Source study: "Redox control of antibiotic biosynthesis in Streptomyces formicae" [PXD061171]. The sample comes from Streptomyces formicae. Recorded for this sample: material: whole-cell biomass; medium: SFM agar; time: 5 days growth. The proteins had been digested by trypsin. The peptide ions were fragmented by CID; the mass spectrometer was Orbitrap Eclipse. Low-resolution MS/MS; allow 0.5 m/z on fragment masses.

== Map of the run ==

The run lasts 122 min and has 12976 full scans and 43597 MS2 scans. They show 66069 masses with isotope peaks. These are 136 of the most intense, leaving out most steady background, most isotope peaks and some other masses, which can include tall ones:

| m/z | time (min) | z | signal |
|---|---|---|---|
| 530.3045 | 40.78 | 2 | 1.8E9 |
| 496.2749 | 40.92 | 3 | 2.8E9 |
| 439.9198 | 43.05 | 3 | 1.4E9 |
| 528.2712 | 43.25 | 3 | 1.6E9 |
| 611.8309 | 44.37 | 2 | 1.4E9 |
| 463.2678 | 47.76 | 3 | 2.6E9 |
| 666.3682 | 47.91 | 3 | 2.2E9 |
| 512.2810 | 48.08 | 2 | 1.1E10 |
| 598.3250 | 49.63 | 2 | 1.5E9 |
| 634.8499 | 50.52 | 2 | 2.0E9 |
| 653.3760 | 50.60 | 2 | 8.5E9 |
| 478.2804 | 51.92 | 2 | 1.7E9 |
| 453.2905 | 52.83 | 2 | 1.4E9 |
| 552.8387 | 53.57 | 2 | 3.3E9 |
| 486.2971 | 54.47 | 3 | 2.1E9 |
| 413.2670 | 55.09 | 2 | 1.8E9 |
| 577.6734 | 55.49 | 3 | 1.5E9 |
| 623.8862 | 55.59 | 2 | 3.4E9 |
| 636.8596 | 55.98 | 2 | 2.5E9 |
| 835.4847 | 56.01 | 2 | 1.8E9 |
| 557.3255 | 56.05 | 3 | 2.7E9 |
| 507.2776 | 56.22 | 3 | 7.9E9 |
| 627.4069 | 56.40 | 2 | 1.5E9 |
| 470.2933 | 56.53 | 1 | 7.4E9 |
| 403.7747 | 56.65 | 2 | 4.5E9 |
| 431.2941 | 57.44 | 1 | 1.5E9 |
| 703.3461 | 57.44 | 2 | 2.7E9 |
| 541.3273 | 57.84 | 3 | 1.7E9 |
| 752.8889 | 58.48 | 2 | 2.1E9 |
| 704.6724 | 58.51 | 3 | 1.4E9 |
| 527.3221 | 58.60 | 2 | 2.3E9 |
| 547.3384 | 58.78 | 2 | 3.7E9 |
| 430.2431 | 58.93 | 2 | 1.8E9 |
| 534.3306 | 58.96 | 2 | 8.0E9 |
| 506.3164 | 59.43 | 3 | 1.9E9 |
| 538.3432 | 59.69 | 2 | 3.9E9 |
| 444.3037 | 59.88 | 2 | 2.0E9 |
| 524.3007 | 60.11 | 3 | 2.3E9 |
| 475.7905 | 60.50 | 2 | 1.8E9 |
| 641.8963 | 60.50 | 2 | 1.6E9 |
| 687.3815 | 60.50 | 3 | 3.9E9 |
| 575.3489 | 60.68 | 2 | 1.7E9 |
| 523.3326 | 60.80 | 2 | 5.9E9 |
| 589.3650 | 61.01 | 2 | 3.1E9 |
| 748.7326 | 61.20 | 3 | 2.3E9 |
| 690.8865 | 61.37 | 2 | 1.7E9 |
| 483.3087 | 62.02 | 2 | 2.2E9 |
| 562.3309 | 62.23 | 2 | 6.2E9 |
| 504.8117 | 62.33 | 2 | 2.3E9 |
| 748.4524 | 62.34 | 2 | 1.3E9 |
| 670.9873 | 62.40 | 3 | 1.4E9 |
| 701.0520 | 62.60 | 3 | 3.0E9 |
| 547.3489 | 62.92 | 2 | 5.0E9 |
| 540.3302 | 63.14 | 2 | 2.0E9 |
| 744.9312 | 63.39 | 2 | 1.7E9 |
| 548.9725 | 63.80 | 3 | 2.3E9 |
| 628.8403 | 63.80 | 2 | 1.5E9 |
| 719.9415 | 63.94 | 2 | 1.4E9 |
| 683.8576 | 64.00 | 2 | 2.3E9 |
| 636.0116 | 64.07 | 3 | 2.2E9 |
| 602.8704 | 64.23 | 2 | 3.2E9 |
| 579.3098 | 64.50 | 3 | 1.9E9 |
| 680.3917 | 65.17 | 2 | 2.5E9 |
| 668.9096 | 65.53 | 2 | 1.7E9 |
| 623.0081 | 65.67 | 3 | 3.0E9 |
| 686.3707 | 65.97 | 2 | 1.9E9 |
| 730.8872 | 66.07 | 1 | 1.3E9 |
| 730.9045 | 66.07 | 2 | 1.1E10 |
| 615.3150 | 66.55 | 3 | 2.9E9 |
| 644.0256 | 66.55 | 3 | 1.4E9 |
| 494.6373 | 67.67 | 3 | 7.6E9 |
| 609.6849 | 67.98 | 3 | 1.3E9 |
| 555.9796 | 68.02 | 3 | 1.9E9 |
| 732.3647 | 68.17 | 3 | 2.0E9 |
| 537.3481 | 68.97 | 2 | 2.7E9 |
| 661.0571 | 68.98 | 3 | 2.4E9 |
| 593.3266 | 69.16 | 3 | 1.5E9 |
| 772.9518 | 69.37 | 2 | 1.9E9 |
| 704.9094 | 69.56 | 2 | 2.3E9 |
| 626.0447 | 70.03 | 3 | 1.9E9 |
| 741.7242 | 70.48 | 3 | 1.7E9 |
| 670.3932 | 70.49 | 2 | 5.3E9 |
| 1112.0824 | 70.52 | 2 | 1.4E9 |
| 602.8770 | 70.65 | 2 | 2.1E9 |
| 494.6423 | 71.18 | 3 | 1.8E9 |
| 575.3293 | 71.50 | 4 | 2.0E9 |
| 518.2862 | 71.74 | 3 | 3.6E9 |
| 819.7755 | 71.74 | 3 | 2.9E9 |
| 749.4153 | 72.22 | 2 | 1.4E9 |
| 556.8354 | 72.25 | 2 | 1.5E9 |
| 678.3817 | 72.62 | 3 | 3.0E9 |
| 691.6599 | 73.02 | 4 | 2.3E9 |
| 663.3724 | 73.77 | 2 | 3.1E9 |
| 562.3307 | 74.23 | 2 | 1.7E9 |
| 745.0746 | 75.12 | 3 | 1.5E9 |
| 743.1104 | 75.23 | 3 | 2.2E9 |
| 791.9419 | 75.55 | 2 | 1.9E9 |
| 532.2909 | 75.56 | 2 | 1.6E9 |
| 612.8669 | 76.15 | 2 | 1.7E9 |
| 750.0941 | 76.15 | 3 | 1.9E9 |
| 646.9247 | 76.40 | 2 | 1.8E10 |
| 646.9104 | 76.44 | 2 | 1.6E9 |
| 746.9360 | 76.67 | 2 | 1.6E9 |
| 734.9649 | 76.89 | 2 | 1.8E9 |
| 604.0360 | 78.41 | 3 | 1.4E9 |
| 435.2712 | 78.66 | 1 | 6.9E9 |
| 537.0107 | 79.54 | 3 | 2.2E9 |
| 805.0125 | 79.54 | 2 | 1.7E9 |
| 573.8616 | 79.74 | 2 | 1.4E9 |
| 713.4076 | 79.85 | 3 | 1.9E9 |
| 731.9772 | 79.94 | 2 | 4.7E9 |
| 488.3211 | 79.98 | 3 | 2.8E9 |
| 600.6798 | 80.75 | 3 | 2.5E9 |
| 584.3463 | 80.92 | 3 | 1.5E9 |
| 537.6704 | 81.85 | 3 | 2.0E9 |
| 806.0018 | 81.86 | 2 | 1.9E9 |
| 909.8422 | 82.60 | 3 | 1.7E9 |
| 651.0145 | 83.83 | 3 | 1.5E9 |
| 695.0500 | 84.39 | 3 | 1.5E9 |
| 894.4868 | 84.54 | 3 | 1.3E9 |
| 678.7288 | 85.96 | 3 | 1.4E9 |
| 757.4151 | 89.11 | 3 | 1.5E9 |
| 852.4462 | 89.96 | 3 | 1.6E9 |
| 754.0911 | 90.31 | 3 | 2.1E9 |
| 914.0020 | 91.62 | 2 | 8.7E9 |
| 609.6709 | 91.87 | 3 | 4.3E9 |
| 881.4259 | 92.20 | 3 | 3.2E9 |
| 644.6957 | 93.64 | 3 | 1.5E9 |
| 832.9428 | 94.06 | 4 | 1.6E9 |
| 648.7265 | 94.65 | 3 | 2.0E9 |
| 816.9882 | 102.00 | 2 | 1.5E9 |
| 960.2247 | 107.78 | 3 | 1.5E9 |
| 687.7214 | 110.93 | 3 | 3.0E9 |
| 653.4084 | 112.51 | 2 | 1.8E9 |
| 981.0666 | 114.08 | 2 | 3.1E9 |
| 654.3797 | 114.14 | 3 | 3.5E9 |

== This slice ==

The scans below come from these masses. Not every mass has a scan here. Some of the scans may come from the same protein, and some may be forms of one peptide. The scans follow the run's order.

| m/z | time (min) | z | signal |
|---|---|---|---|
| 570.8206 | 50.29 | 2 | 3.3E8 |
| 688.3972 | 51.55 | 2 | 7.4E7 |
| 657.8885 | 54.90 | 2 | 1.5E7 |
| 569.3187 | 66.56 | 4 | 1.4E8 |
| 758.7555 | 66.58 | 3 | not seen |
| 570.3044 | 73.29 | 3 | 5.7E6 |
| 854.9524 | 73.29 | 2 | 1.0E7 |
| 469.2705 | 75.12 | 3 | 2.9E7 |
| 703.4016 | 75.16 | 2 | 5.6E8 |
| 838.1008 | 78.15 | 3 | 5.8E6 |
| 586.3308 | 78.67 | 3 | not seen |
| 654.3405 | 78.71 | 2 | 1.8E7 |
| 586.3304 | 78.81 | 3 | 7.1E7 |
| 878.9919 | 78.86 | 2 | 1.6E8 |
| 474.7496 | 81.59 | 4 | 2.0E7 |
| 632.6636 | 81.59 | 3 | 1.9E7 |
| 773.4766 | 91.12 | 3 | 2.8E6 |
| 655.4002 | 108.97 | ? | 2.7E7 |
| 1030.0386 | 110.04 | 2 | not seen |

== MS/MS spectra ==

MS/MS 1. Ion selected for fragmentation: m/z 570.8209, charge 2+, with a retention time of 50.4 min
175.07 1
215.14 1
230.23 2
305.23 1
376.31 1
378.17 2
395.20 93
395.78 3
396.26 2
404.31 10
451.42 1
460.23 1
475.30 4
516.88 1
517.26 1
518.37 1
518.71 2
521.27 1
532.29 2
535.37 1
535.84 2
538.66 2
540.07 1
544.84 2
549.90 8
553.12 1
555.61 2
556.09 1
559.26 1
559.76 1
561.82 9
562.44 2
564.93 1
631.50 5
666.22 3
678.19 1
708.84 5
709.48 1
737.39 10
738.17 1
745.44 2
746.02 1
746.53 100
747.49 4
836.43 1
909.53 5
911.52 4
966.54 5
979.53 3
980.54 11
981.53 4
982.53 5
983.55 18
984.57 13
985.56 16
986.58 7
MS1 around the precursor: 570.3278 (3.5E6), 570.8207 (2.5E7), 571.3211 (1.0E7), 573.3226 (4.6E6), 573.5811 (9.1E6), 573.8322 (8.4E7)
Marked peaks: 395.20 = y3, 666.22 = y6, 737.39 = y7, 404.31 = b1, 475.30 = b2, 631.50 = b4, 746.53 = b5, 909.53 = b6, 966.54 = b7, 561.82 = prec-H2O++, 747.49 = b5 13C
Proposed peptides:
#1 [TMTpro]-VAGVDYGR | 99%
From: Phenylalanine--tRNA ligase beta subunit (pheT, A0A291Q3X9)

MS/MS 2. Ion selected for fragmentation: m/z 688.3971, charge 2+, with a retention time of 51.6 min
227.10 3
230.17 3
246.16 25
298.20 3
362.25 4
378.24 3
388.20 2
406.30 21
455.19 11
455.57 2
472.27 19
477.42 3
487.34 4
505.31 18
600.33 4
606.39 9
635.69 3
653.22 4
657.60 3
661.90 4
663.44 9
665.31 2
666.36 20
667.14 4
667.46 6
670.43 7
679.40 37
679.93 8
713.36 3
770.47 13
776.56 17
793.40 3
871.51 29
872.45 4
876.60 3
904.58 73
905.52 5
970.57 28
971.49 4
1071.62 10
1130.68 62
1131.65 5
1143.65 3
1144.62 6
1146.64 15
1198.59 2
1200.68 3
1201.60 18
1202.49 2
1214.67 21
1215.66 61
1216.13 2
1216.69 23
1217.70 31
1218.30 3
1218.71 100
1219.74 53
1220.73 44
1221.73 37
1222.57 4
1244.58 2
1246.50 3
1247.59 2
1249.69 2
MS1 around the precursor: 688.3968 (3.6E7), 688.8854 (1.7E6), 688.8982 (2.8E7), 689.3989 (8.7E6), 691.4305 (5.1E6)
Marked peaks: 246.16 = y2, 472.27 = y4, 600.33 = y5, 713.36 = y6, 770.47 = y7, 871.51 = y8, 970.57 = y9, 406.30 = b1, 505.31 = b2, 606.39 = b3, 663.44 = b4, 776.56 = b5, 904.58 = b6, 1130.68 = b8, 1201.60 = b9, 455.19 = y4-NH3, 487.34 = b2-H2O, 378.24 = a1, 477.42 = a2, 876.60 = a6, 679.40 = prec-H2O++, 872.45 = y8 13C, 905.52 = b6 13C, 971.49 = y9 13C, 1131.65 = b8 13C, 1202.49 = b9 13C
Proposed peptides:
#1 [TMTpro]-TVTGLQPEAR | 99%
From: Phenylalanine--tRNA ligase beta subunit (pheT, A0A291Q3X9)

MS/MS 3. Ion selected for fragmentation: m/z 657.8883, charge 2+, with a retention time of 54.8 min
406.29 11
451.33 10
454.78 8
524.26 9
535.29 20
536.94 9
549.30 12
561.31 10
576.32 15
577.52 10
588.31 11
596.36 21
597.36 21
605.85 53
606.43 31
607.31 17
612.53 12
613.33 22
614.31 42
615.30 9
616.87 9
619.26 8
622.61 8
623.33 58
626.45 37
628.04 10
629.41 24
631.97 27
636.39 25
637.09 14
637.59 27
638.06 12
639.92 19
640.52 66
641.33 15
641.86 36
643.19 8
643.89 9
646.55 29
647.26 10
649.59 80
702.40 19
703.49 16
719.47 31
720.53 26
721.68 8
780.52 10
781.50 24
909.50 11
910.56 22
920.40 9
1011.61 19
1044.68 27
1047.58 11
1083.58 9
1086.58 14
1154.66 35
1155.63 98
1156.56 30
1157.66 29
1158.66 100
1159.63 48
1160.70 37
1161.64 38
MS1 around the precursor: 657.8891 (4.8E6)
Marked peaks: 596.36 = y5, 780.52 = y7, 909.50 = y8, 406.29 = b1, 535.29 = b2, 606.43 = b3, 719.47 = b4, 588.31 = b3-H2O
Proposed peptides:
#1 [TMTpro]-TEALPVQPR | 25%
From: Phenylalanine--tRNA ligase beta subunit (pheT, A0A291Q3X9), if the peptide is right

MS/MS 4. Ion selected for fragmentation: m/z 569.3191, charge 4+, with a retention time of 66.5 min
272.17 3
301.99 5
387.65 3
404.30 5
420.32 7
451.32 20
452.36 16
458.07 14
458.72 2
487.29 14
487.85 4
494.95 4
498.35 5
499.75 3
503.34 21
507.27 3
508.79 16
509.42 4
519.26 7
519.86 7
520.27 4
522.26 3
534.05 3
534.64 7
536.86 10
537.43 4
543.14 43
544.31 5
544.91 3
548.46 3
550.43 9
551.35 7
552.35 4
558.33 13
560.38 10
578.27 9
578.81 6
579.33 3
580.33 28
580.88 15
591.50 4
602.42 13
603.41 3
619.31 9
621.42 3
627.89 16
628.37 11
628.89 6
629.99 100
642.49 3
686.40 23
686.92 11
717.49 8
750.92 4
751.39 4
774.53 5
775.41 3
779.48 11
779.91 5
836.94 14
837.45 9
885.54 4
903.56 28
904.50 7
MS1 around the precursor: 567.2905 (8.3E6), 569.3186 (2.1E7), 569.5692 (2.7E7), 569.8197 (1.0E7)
Marked peaks: 272.17 = y2, 522.26 = y4, 487.29 = y9++, 536.86 = y10++, 580.33 = y11++, 629.99 = y12++, 686.40 = y13++, 458.07 = y13+++, 750.92 = y14++, 836.94 = y16++, 404.30 = b1, 503.34 = b2, 602.42 = b3, 717.49 = b4, 774.53 = b5, 903.56 = b6, 885.54 = b6-H2O, 558.33 = y16+++ or b8++, 779.48 = y7 or y15++, 603.41 = b3 13C, 775.41 = b5 13C, 904.50 = b6 13C
Proposed peptides:
#1 [TMTpro]-VVVDGEIVSVGHAGELHPR | 99%
From: Phenylalanine--tRNA ligase beta subunit (pheT, A0A291Q3X9)

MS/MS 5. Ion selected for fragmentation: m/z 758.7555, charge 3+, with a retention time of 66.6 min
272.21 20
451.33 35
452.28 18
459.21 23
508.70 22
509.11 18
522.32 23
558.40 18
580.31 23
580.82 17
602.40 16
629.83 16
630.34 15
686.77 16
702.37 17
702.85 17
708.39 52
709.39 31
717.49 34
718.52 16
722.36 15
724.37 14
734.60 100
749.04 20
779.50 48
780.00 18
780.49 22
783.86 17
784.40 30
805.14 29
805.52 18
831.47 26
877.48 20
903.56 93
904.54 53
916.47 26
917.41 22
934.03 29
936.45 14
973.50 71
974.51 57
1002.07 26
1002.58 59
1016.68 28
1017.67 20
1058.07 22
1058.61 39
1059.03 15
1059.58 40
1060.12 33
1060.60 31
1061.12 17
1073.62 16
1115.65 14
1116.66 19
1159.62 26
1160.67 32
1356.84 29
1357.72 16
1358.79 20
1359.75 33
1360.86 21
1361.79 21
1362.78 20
The same neutral mass as scan 4, at another charge and at about the same time. Shared peaks include that scan's b4, b6, y2, y4, y11++, y12++ and y13++.
Marked peaks: 272.21 = y2, 522.32 = y4, 708.39 = y6, 779.50 = y7, 916.47 = y8, 973.50 = y9, 1159.62 = y11, 580.31 = y11++, 629.83 = y12++, 686.77 = y13++, 936.45 = y18++, 717.49 = b4, 903.56 = b6, 1016.68 = b7, 1115.65 = b8, 1358.79 = b11, 783.86 = b13++, 1002.07 = b17++, 558.40 = y16+++ or b8++, 877.48 = b15++ or y17-H2O++, 709.39 = y6 13C, 718.52 = b4 13C, 904.54 = b6 13C, 1017.67 = b7 13C
Proposed peptides:
#1 [TMTpro]-VVVDGEIVSVGHAGELHPR | 99%
From: Phenylalanine--tRNA ligase beta subunit (pheT, A0A291Q3X9)

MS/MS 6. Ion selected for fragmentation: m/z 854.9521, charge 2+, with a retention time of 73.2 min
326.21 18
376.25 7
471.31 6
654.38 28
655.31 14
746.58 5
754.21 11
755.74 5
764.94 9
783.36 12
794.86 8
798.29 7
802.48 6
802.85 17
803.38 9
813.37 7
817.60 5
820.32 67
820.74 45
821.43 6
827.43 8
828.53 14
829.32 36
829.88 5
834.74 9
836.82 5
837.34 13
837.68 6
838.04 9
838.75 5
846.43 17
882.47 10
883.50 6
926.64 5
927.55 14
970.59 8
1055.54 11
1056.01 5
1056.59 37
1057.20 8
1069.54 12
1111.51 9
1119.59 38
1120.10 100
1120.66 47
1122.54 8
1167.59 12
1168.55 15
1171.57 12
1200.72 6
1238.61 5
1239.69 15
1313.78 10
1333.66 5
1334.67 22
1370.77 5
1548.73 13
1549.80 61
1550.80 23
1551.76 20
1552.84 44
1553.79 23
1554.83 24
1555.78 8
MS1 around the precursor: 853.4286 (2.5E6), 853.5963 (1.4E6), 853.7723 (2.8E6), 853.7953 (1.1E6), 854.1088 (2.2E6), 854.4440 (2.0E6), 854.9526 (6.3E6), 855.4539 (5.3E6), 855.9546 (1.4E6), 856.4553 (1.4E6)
Marked peaks: 471.31 = y5, 827.43 = y8, 926.64 = y9, 1055.54 = y10, 1333.66 = y12, 376.25 = b1, 654.38 = b3, 783.36 = b4, 882.47 = b5, 1167.59 = b7, 1238.61 = b8, 655.31 = b3 13C, 883.50 = b5 13C
Proposed peptides:
#1 [TMTpro]-AYDEVWVAGPAAR | 90%
From: Putative integral membrane protein (KY5_2710, A0A291Q851)

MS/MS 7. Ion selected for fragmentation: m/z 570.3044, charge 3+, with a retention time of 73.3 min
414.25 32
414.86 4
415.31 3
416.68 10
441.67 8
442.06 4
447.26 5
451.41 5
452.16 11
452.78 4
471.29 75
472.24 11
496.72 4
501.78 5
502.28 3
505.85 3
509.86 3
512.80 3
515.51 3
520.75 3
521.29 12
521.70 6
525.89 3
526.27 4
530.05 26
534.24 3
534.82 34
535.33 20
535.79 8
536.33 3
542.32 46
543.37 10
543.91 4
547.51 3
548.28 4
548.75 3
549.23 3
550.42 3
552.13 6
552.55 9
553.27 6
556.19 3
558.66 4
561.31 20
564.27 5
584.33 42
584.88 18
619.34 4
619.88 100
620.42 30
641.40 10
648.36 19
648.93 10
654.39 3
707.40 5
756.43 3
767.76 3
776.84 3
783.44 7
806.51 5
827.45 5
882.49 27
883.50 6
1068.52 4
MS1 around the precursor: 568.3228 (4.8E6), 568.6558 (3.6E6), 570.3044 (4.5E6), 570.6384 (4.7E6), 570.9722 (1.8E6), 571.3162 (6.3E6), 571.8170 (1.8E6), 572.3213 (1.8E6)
The same neutral mass as scan 6, at another charge and at about the same time. Recurring here: that scan's b3, b4, b5, y5 and y8.
Marked peaks: 414.25 = y4, 471.29 = y5, 542.32 = y6, 641.40 = y7, 827.45 = y8, 654.39 = b3, 783.44 = b4, 882.49 = b5, 1068.52 = b6, 534.82 = b6++, 584.33 = b7++, 619.88 = b8++, 648.36 = b9++, 521.29 = b2-H2O, 472.24 = y5 13C, 543.37 = y6 13C, 883.50 = b5 13C
Proposed peptides:
#1 [TMTpro]-AYDEVWVAGPAAR | 99%
From: Putative integral membrane protein (KY5_2710, A0A291Q851)

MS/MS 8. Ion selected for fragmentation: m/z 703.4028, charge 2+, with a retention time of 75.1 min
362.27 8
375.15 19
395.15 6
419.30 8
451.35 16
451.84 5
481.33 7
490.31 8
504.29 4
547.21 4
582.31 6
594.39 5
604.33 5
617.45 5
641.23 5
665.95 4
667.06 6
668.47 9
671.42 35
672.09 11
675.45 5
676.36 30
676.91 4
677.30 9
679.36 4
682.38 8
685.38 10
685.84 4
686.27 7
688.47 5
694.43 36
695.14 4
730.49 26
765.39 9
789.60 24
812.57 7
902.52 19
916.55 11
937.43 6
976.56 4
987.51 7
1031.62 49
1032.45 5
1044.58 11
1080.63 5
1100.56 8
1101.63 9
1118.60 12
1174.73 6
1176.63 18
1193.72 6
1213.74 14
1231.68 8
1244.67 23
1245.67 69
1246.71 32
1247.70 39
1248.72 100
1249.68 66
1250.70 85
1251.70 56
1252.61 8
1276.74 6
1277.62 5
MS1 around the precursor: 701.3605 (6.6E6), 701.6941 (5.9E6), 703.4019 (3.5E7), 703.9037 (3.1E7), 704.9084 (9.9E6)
Marked peaks: 375.15 = y3, 504.29 = y4, 617.45 = y5, 730.49 = y6, 916.55 = y8, 987.51 = y9, 1044.58 = y10, 362.27 = b1, 419.30 = b2, 490.31 = b3, 547.21 = b4, 676.36 = b5, 789.60 = b6, 902.52 = b7, 1031.62 = b8, 1118.60 = b9, 1231.68 = b10, 1100.56 = b9-H2O, 1213.74 = b10-H2O, 694.43 = prec-H2O++, 1032.45 = b8 13C
Proposed peptides:
#1 [TMTpro]-GGAGELLESIR | 99%
From: Phenylalanine--tRNA ligase beta subunit (pheT, A0A291Q3X9)

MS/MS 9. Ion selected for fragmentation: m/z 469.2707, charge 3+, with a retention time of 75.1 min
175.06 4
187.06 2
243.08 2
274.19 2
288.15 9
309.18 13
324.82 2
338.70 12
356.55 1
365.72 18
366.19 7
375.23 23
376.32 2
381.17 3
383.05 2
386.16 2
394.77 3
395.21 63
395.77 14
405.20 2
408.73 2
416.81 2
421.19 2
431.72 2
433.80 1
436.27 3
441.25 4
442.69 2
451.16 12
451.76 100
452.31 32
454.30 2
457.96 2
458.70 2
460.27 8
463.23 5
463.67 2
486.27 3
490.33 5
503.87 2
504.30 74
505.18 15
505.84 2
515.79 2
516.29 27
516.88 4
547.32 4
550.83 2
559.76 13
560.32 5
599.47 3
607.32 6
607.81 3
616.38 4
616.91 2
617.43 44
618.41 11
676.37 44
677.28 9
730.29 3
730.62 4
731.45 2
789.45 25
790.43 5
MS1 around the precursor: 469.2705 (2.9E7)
The same neutral mass as scan 8, in a different charge state and at about the same time. Recurring here: that scan's b3, b4, b5, b6, y3, y4 and y5.
Marked peaks: 175.06 = y1, 288.15 = y2, 375.23 = y3, 504.30 = y4, 617.43 = y5, 309.18 = y5++, 365.72 = y6++, 458.70 = y8++, 490.33 = b3, 547.32 = b4, 676.37 = b5, 338.70 = b5++, 789.45 = b6, 395.21 = b6++, 451.76 = b7++, 516.29 = b8++, 559.76 = b9++, 616.38 = b10++, 486.27 = y4-H2O, 607.32 = b10-H2O++, 376.32 = y3 13C, 505.18 = y4 13C, 618.41 = y5 13C, 677.28 = b5 13C, 790.43 = b6 13C
Proposed peptides:
#1 [TMTpro]-GGAGELLESIR | 99%
From: Phenylalanine--tRNA ligase beta subunit (pheT, A0A291Q3X9)

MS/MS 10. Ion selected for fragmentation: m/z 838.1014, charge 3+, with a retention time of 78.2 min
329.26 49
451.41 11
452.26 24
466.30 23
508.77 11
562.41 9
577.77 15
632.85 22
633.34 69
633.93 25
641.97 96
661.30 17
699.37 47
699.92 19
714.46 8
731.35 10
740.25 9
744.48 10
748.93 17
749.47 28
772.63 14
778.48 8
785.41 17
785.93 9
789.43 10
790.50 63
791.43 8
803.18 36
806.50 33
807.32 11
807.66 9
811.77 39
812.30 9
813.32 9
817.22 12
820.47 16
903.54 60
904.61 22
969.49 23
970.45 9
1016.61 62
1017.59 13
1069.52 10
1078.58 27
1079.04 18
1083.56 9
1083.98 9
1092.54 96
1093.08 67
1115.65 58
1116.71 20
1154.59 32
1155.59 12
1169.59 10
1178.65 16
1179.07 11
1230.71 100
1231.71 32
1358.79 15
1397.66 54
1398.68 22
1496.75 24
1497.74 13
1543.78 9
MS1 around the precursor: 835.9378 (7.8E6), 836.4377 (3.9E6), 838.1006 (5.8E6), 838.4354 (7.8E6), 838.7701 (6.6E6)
Marked peaks: 329.26 = y3, 466.30 = y4, 749.47 = y6, 806.50 = y7, 969.49 = y8, 1154.59 = y10, 577.77 = y10++, 641.97 = y11++, 1397.66 = y12, 699.37 = y12++, 1496.75 = y13, 748.93 = y13++, 562.41 = b3, 661.30 = b4, 790.50 = b5, 903.54 = b6, 1016.61 = b7, 1115.65 = b8, 1230.71 = b9, 1358.79 = b10, 1543.78 = b12, 772.63 = b12++, 1092.54 = b17++, 1169.59 = b19++, 731.35 = y6-H2O, 789.43 = y7-NH3, 1083.56 = b17-H2O++, 791.43 = b5 13C, 807.32 = y7 13C, 904.61 = b6 13C, 970.45 = y8 13C, 1017.59 = b7 13C, 1116.71 = b8 13C, 1155.59 = y10 13C, 1231.71 = b9 13C, 1398.68 = y12 13C, 1497.74 = y13 13C
Proposed peptides:
#1 [TMTpro]-EAGVELIVDQGQYGPWHPGR | 99%
From: Phenylalanine--tRNA ligase beta subunit (pheT, A0A291Q3X9)

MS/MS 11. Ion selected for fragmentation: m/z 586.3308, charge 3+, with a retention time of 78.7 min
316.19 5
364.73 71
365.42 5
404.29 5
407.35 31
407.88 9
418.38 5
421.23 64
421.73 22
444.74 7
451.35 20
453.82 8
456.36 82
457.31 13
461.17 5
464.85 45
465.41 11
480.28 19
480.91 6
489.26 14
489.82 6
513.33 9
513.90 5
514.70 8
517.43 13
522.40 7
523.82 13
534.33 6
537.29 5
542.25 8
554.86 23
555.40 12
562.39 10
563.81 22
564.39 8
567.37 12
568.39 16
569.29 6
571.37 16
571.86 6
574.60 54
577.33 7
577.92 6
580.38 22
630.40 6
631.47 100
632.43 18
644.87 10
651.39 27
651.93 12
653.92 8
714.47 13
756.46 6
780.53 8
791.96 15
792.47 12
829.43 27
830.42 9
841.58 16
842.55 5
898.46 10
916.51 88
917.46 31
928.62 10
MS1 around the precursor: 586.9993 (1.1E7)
Marked peaks: 456.36 = y4, 714.47 = y6, 829.43 = y7, 916.51 = y8, 563.81 = y10++, 418.38 = b1, 517.43 = b2, 631.47 = b3, 841.58 = b5, 928.62 = b6, 464.85 = b6++, 522.40 = b7++, 651.39 = b9++, 791.96 = b12++, 567.37 = y5-H2O, 568.39 = y5-NH3, 898.46 = y8-H2O, 513.33 = b7-H2O++, 577.92 = b8-H2O++, 580.38 = prec-H2O+++, 457.31 = y4 13C, 569.29 = y5-NH3 13C, 632.43 = b3 13C, 830.42 = y7 13C, 842.55 = b5 13C, 917.46 = y8 13C
Proposed peptides:
#1 [TMTpro]-LVNPLSDEEPALR | 90%
#2 [TMTpro]-LVNPISDEEPALR | 5%
From: Phenylalanine--tRNA ligase beta subunit (pheT, A0A291Q3X9)

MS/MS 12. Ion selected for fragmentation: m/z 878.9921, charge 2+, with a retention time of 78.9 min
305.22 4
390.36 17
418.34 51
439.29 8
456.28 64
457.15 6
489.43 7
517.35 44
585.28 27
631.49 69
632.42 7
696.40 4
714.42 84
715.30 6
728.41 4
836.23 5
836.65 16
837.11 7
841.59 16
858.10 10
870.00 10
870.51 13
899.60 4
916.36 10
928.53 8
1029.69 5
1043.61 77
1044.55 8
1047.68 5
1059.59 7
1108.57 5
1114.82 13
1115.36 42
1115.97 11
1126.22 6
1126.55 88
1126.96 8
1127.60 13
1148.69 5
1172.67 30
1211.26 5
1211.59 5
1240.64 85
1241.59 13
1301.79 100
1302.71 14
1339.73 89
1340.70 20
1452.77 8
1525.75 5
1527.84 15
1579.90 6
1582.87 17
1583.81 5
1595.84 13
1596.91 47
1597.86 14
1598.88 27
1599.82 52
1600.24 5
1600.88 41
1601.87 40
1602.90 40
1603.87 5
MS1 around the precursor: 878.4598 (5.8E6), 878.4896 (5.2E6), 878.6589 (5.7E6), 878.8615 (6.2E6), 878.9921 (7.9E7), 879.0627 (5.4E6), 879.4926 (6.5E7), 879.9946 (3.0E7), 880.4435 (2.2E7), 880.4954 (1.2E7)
Same neutral mass as scan 11, in a different charge state and at about the same time. The peaks in common include that scan's b1, b2, b3, b5, b6, y4, y6 and y8.
Marked peaks: 456.28 = y4, 585.28 = y5, 714.42 = y6, 916.36 = y8, 1126.55 = y10, 1240.64 = y11, 1339.73 = y12, 418.34 = b1, 517.35 = b2, 631.49 = b3, 728.41 = b4, 841.59 = b5, 928.53 = b6, 1043.61 = b7, 1172.67 = b8, 1301.79 = b9, 1582.87 = b12, 439.29 = y4-NH3, 696.40 = y6-H2O, 1108.57 = y10-H2O, 1452.77 = b11-NH3, 390.36 = a1, 489.43 = a2, 870.00 = prec-H2O++, 457.15 = y4 13C, 632.42 = b3 13C, 715.30 = y6 13C, 1044.55 = b7 13C, 1241.59 = y11 13C, 1302.71 = b9 13C, 1340.70 = y12 13C, 1583.81 = b12 13C
Proposed peptides:
#1 [TMTpro]-LVNPLSDEEPALR | 90%
#2 [TMTpro]-LVNPISDEEPALR | 5%
From: Phenylalanine--tRNA ligase beta subunit (pheT, A0A291Q3X9)

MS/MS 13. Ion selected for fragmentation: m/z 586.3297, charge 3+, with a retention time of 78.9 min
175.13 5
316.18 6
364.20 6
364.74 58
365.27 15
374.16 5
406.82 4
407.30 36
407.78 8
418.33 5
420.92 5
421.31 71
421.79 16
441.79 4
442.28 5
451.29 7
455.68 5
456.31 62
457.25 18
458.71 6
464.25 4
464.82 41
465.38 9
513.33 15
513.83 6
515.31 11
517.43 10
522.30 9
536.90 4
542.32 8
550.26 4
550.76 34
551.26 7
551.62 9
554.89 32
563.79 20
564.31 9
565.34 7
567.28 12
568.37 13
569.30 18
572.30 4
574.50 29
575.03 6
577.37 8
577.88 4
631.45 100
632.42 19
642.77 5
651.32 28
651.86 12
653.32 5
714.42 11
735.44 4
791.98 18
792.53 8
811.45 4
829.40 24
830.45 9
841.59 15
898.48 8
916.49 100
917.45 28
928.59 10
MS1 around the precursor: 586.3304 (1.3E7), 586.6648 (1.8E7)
Same neutral mass as scan 12, at another charge and at about the same time. Recurring here: scan 12's b1, b2, b3, b5, b6, y4, y6 and y8.
Marked peaks: 175.13 = y1, 456.31 = y4, 714.42 = y6, 829.40 = y7, 916.49 = y8, 458.71 = y8++, 515.31 = y9++, 563.79 = y10++, 418.33 = b1, 517.43 = b2, 631.45 = b3, 364.74 = b4++, 841.59 = b5, 421.31 = b5++, 928.59 = b6, 464.82 = b6++, 522.30 = b7++, 651.32 = b9++, 735.44 = b11++, 791.98 = b12++, 567.28 = y5-H2O, 568.37 = y5-NH3, 811.45 = y7-H2O, 898.48 = y8-H2O, 554.89 = y10-H2O++, 513.33 = b7-H2O++, 577.88 = b8-H2O++, 457.25 = y4 13C, 632.42 = b3 13C, 830.45 = y7 13C, 917.45 = y8 13C
Proposed peptides:
#1 [TMTpro]-LVNPLSDEEPALR | 90%
#2 [TMTpro]-LVNPISDEEPALR | 5%
From: Phenylalanine--tRNA ligase beta subunit (pheT, A0A291Q3X9)

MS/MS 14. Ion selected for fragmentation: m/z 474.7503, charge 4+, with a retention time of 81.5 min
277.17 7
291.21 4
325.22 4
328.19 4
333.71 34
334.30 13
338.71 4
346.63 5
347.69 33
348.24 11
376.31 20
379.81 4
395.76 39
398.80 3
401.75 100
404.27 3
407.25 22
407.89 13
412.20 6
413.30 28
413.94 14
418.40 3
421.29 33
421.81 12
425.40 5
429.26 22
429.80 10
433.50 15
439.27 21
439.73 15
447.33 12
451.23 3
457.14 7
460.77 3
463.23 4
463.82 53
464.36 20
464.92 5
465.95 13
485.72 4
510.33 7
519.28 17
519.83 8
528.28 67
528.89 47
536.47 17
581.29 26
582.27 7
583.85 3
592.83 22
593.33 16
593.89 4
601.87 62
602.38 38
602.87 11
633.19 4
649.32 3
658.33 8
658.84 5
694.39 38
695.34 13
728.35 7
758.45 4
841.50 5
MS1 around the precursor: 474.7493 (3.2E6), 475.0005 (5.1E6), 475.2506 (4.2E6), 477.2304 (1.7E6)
Marked peaks: 413.30 = y7++, 463.82 = y8++, 528.28 = y9++, 601.87 = y10++, 401.75 = y10+++, 658.33 = y11++, 510.33 = b5, 581.29 = b6, 694.39 = b7, 347.69 = b7++, 841.50 = b8, 421.29 = b8++, 485.72 = b9++, 536.47 = b10++, 582.27 = b6 13C, 695.34 = b7 13C
Proposed peptides:
#1 GSHDLALFETGLVFHPR | 90%
From: Phenylalanine--tRNA ligase beta subunit (pheT, A0A291Q3X9)

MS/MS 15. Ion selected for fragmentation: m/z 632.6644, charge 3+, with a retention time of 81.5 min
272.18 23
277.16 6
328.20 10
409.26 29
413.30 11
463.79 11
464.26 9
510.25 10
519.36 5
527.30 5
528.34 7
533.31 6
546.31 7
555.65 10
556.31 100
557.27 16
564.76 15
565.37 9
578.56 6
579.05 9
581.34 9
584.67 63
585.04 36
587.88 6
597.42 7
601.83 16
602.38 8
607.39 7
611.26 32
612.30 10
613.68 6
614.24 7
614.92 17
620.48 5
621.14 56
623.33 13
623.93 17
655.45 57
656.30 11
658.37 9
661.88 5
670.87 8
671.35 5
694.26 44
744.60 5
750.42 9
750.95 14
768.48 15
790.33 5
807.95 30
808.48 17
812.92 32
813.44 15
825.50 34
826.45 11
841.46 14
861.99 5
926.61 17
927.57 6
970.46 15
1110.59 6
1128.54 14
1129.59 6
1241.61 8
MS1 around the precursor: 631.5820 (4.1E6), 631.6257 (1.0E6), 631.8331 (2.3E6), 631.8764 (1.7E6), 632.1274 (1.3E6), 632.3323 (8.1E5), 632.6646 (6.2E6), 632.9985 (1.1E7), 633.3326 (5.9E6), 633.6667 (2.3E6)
Same neutral mass as scan 14, at another charge and at about the same time. The peaks in common include scan 14's b5, b6, b8, y7++, y8++, y9++, y10++ and y11++.
Marked peaks: 272.18 = y2, 409.26 = y3, 556.31 = y4, 655.45 = y5, 328.20 = y5++, 768.48 = y6, 825.50 = y7, 413.30 = y7++, 926.61 = y8, 463.79 = y8++, 528.34 = y9++, 601.83 = y10++, 658.37 = y11++, 807.95 = y14++, 584.67 = y15+++, 613.68 = y16+++, 510.25 = b5, 581.34 = b6, 841.46 = b8, 970.46 = b9, 1128.54 = b11, 564.76 = b11++, 1241.61 = b12, 621.14 = b12++, 670.87 = b13++, 744.60 = b14++, 812.92 = b15++, 519.36 = y9-H2O++, 527.30 = b10-H2O++, 1110.59 = b11-H2O, 661.88 = b13-H2O++, 694.26 = y12++ or b7, 750.42 = y13++ or y6-H2O, 557.27 = y4 13C, 656.30 = y5 13C, 826.45 = y7 13C, 927.57 = y8 13C, 1129.59 = b11 13C
Proposed peptides:
#1 GSHDLALFETGLVFHPR | 99%
From: Phenylalanine--tRNA ligase beta subunit (pheT, A0A291Q3X9)

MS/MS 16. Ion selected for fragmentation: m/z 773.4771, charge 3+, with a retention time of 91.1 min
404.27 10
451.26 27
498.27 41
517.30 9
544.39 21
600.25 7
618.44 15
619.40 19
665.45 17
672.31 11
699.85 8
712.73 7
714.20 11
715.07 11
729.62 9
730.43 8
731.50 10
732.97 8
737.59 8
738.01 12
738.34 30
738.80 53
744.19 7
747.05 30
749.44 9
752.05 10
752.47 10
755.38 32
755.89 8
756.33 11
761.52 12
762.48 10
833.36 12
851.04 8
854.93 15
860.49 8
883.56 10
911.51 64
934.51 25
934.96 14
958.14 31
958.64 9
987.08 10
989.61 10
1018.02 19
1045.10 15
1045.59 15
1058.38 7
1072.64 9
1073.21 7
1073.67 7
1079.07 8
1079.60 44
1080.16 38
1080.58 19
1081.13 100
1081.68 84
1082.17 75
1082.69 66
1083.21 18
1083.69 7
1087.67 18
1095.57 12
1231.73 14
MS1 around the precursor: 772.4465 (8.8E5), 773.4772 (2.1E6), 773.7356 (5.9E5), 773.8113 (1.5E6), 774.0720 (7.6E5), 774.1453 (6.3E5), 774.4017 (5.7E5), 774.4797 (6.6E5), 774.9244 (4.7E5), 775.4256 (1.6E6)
Marked peaks: 451.26 = y1, 883.56 = y2, 1087.67 = y4, 544.39 = y4++, 665.45 = y6++, 851.04 = y9++, 958.14 = y11++, 404.27 = b1, 517.30 = b2, 618.44 = b3, 731.50 = b4, 860.49 = b5, 989.61 = b6, 1231.73 = b8, 934.51 = b11++, 600.25 = b3-H2O
Proposed peptides:
#1 [TMTpro]-VLTIEELEGFK[TMTpro]K[TMTpro] | 90%
From: Phenylalanine--tRNA ligase beta subunit (pheT, A0A291Q3X9)

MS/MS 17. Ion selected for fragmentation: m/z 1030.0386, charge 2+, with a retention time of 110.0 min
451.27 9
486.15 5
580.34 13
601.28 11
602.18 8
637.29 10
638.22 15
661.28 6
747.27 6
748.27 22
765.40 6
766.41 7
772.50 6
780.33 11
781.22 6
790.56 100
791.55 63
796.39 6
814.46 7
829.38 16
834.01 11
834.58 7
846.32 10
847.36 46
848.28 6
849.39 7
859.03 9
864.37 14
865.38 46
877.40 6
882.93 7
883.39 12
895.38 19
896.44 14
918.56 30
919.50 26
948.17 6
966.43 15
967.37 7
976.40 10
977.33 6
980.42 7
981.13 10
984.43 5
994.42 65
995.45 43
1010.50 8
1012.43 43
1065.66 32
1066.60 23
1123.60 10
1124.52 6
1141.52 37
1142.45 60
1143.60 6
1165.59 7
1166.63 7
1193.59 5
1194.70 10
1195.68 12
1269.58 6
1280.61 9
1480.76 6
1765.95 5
Marked peaks: 451.27 = y1, 580.34 = y2, 865.38 = y5, 994.42 = y6, 638.22 = b2, 780.33 = b4, 661.28 = y3-H2O, 847.36 = y5-H2O, 976.40 = y6-H2O, 980.42 = a6, 781.22 = b4 13C, 848.28 = y5-H2O 13C, 995.45 = y6 13C
Proposed peptides:
#1 [TMTpro]-WM[Oxidation]AALDGEEGVEK[TMTpro] | 40%
From: Ribonucleoside-diphosphate reductase subunit beta (J4032_06540, A0ABY3WKY1), if the peptide is right

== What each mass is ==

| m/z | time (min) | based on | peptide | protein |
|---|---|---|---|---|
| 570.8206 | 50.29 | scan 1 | [TMTpro]-VAGVDYGR | pheT |
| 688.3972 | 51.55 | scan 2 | [TMTpro]-TVTGLQPEAR | pheT |
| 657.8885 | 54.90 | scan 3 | [TMTpro]-TEALPVQPR (only a guess) | pheT, if the peptide is right |
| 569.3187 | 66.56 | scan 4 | [TMTpro]-VVVDGEIVSVGHAGELHPR | pheT |
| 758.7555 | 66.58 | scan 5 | [TMTpro]-VVVDGEIVSVGHAGELHPR | pheT |
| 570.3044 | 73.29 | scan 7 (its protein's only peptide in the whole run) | [TMTpro]-AYDEVWVAGPAAR | Putative integral membrane protein (A0A291Q851) (rests on one peptide) |
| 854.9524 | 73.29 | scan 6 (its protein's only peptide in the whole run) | [TMTpro]-AYDEVWVAGPAAR | Putative integral membrane protein (A0A291Q851) (rests on one peptide) |
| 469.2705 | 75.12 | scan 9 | [TMTpro]-GGAGELLESIR | pheT |
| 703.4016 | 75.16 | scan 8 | [TMTpro]-GGAGELLESIR | pheT |
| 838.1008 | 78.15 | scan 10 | [TMTpro]-EAGVELIVDQGQYGPWHPGR | pheT |
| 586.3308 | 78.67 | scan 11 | [TMTpro]-LVNPLSDEEPALR | pheT |
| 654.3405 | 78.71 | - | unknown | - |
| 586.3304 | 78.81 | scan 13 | [TMTpro]-LVNPLSDEEPALR | pheT |
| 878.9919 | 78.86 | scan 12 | [TMTpro]-LVNPLSDEEPALR | pheT |
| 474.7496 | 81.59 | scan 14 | GSHDLALFETGLVFHPR | pheT |
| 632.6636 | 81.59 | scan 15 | GSHDLALFETGLVFHPR | pheT |
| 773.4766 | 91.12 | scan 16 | [TMTpro]-VLTIEELEGFK[TMTpro]K[TMTpro] | pheT |
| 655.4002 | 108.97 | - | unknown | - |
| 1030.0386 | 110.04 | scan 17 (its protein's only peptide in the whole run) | [TMTpro]-WM[Oxidation]AALDGEEGVEK[TMTpro] (only a guess) | Ribonucleoside-diphosphate reductase subunit beta (A0ABY3WKY1), if the peptide is right (rests on one peptide) |

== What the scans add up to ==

- Scans 1, 2, 4, 5, 8, 9, 10, 11, 12, 13, 14, 15 and 16: 8 peptides of Phenylalanine--tRNA ligase beta subunit (pheT, A0A291Q3X9). These scans cover residues 53-64, 229-238, 429-436, 549-561, 579-595, 664-683, 689-707 and 770-780 of its 837 residues. Scan 3 may belong here too.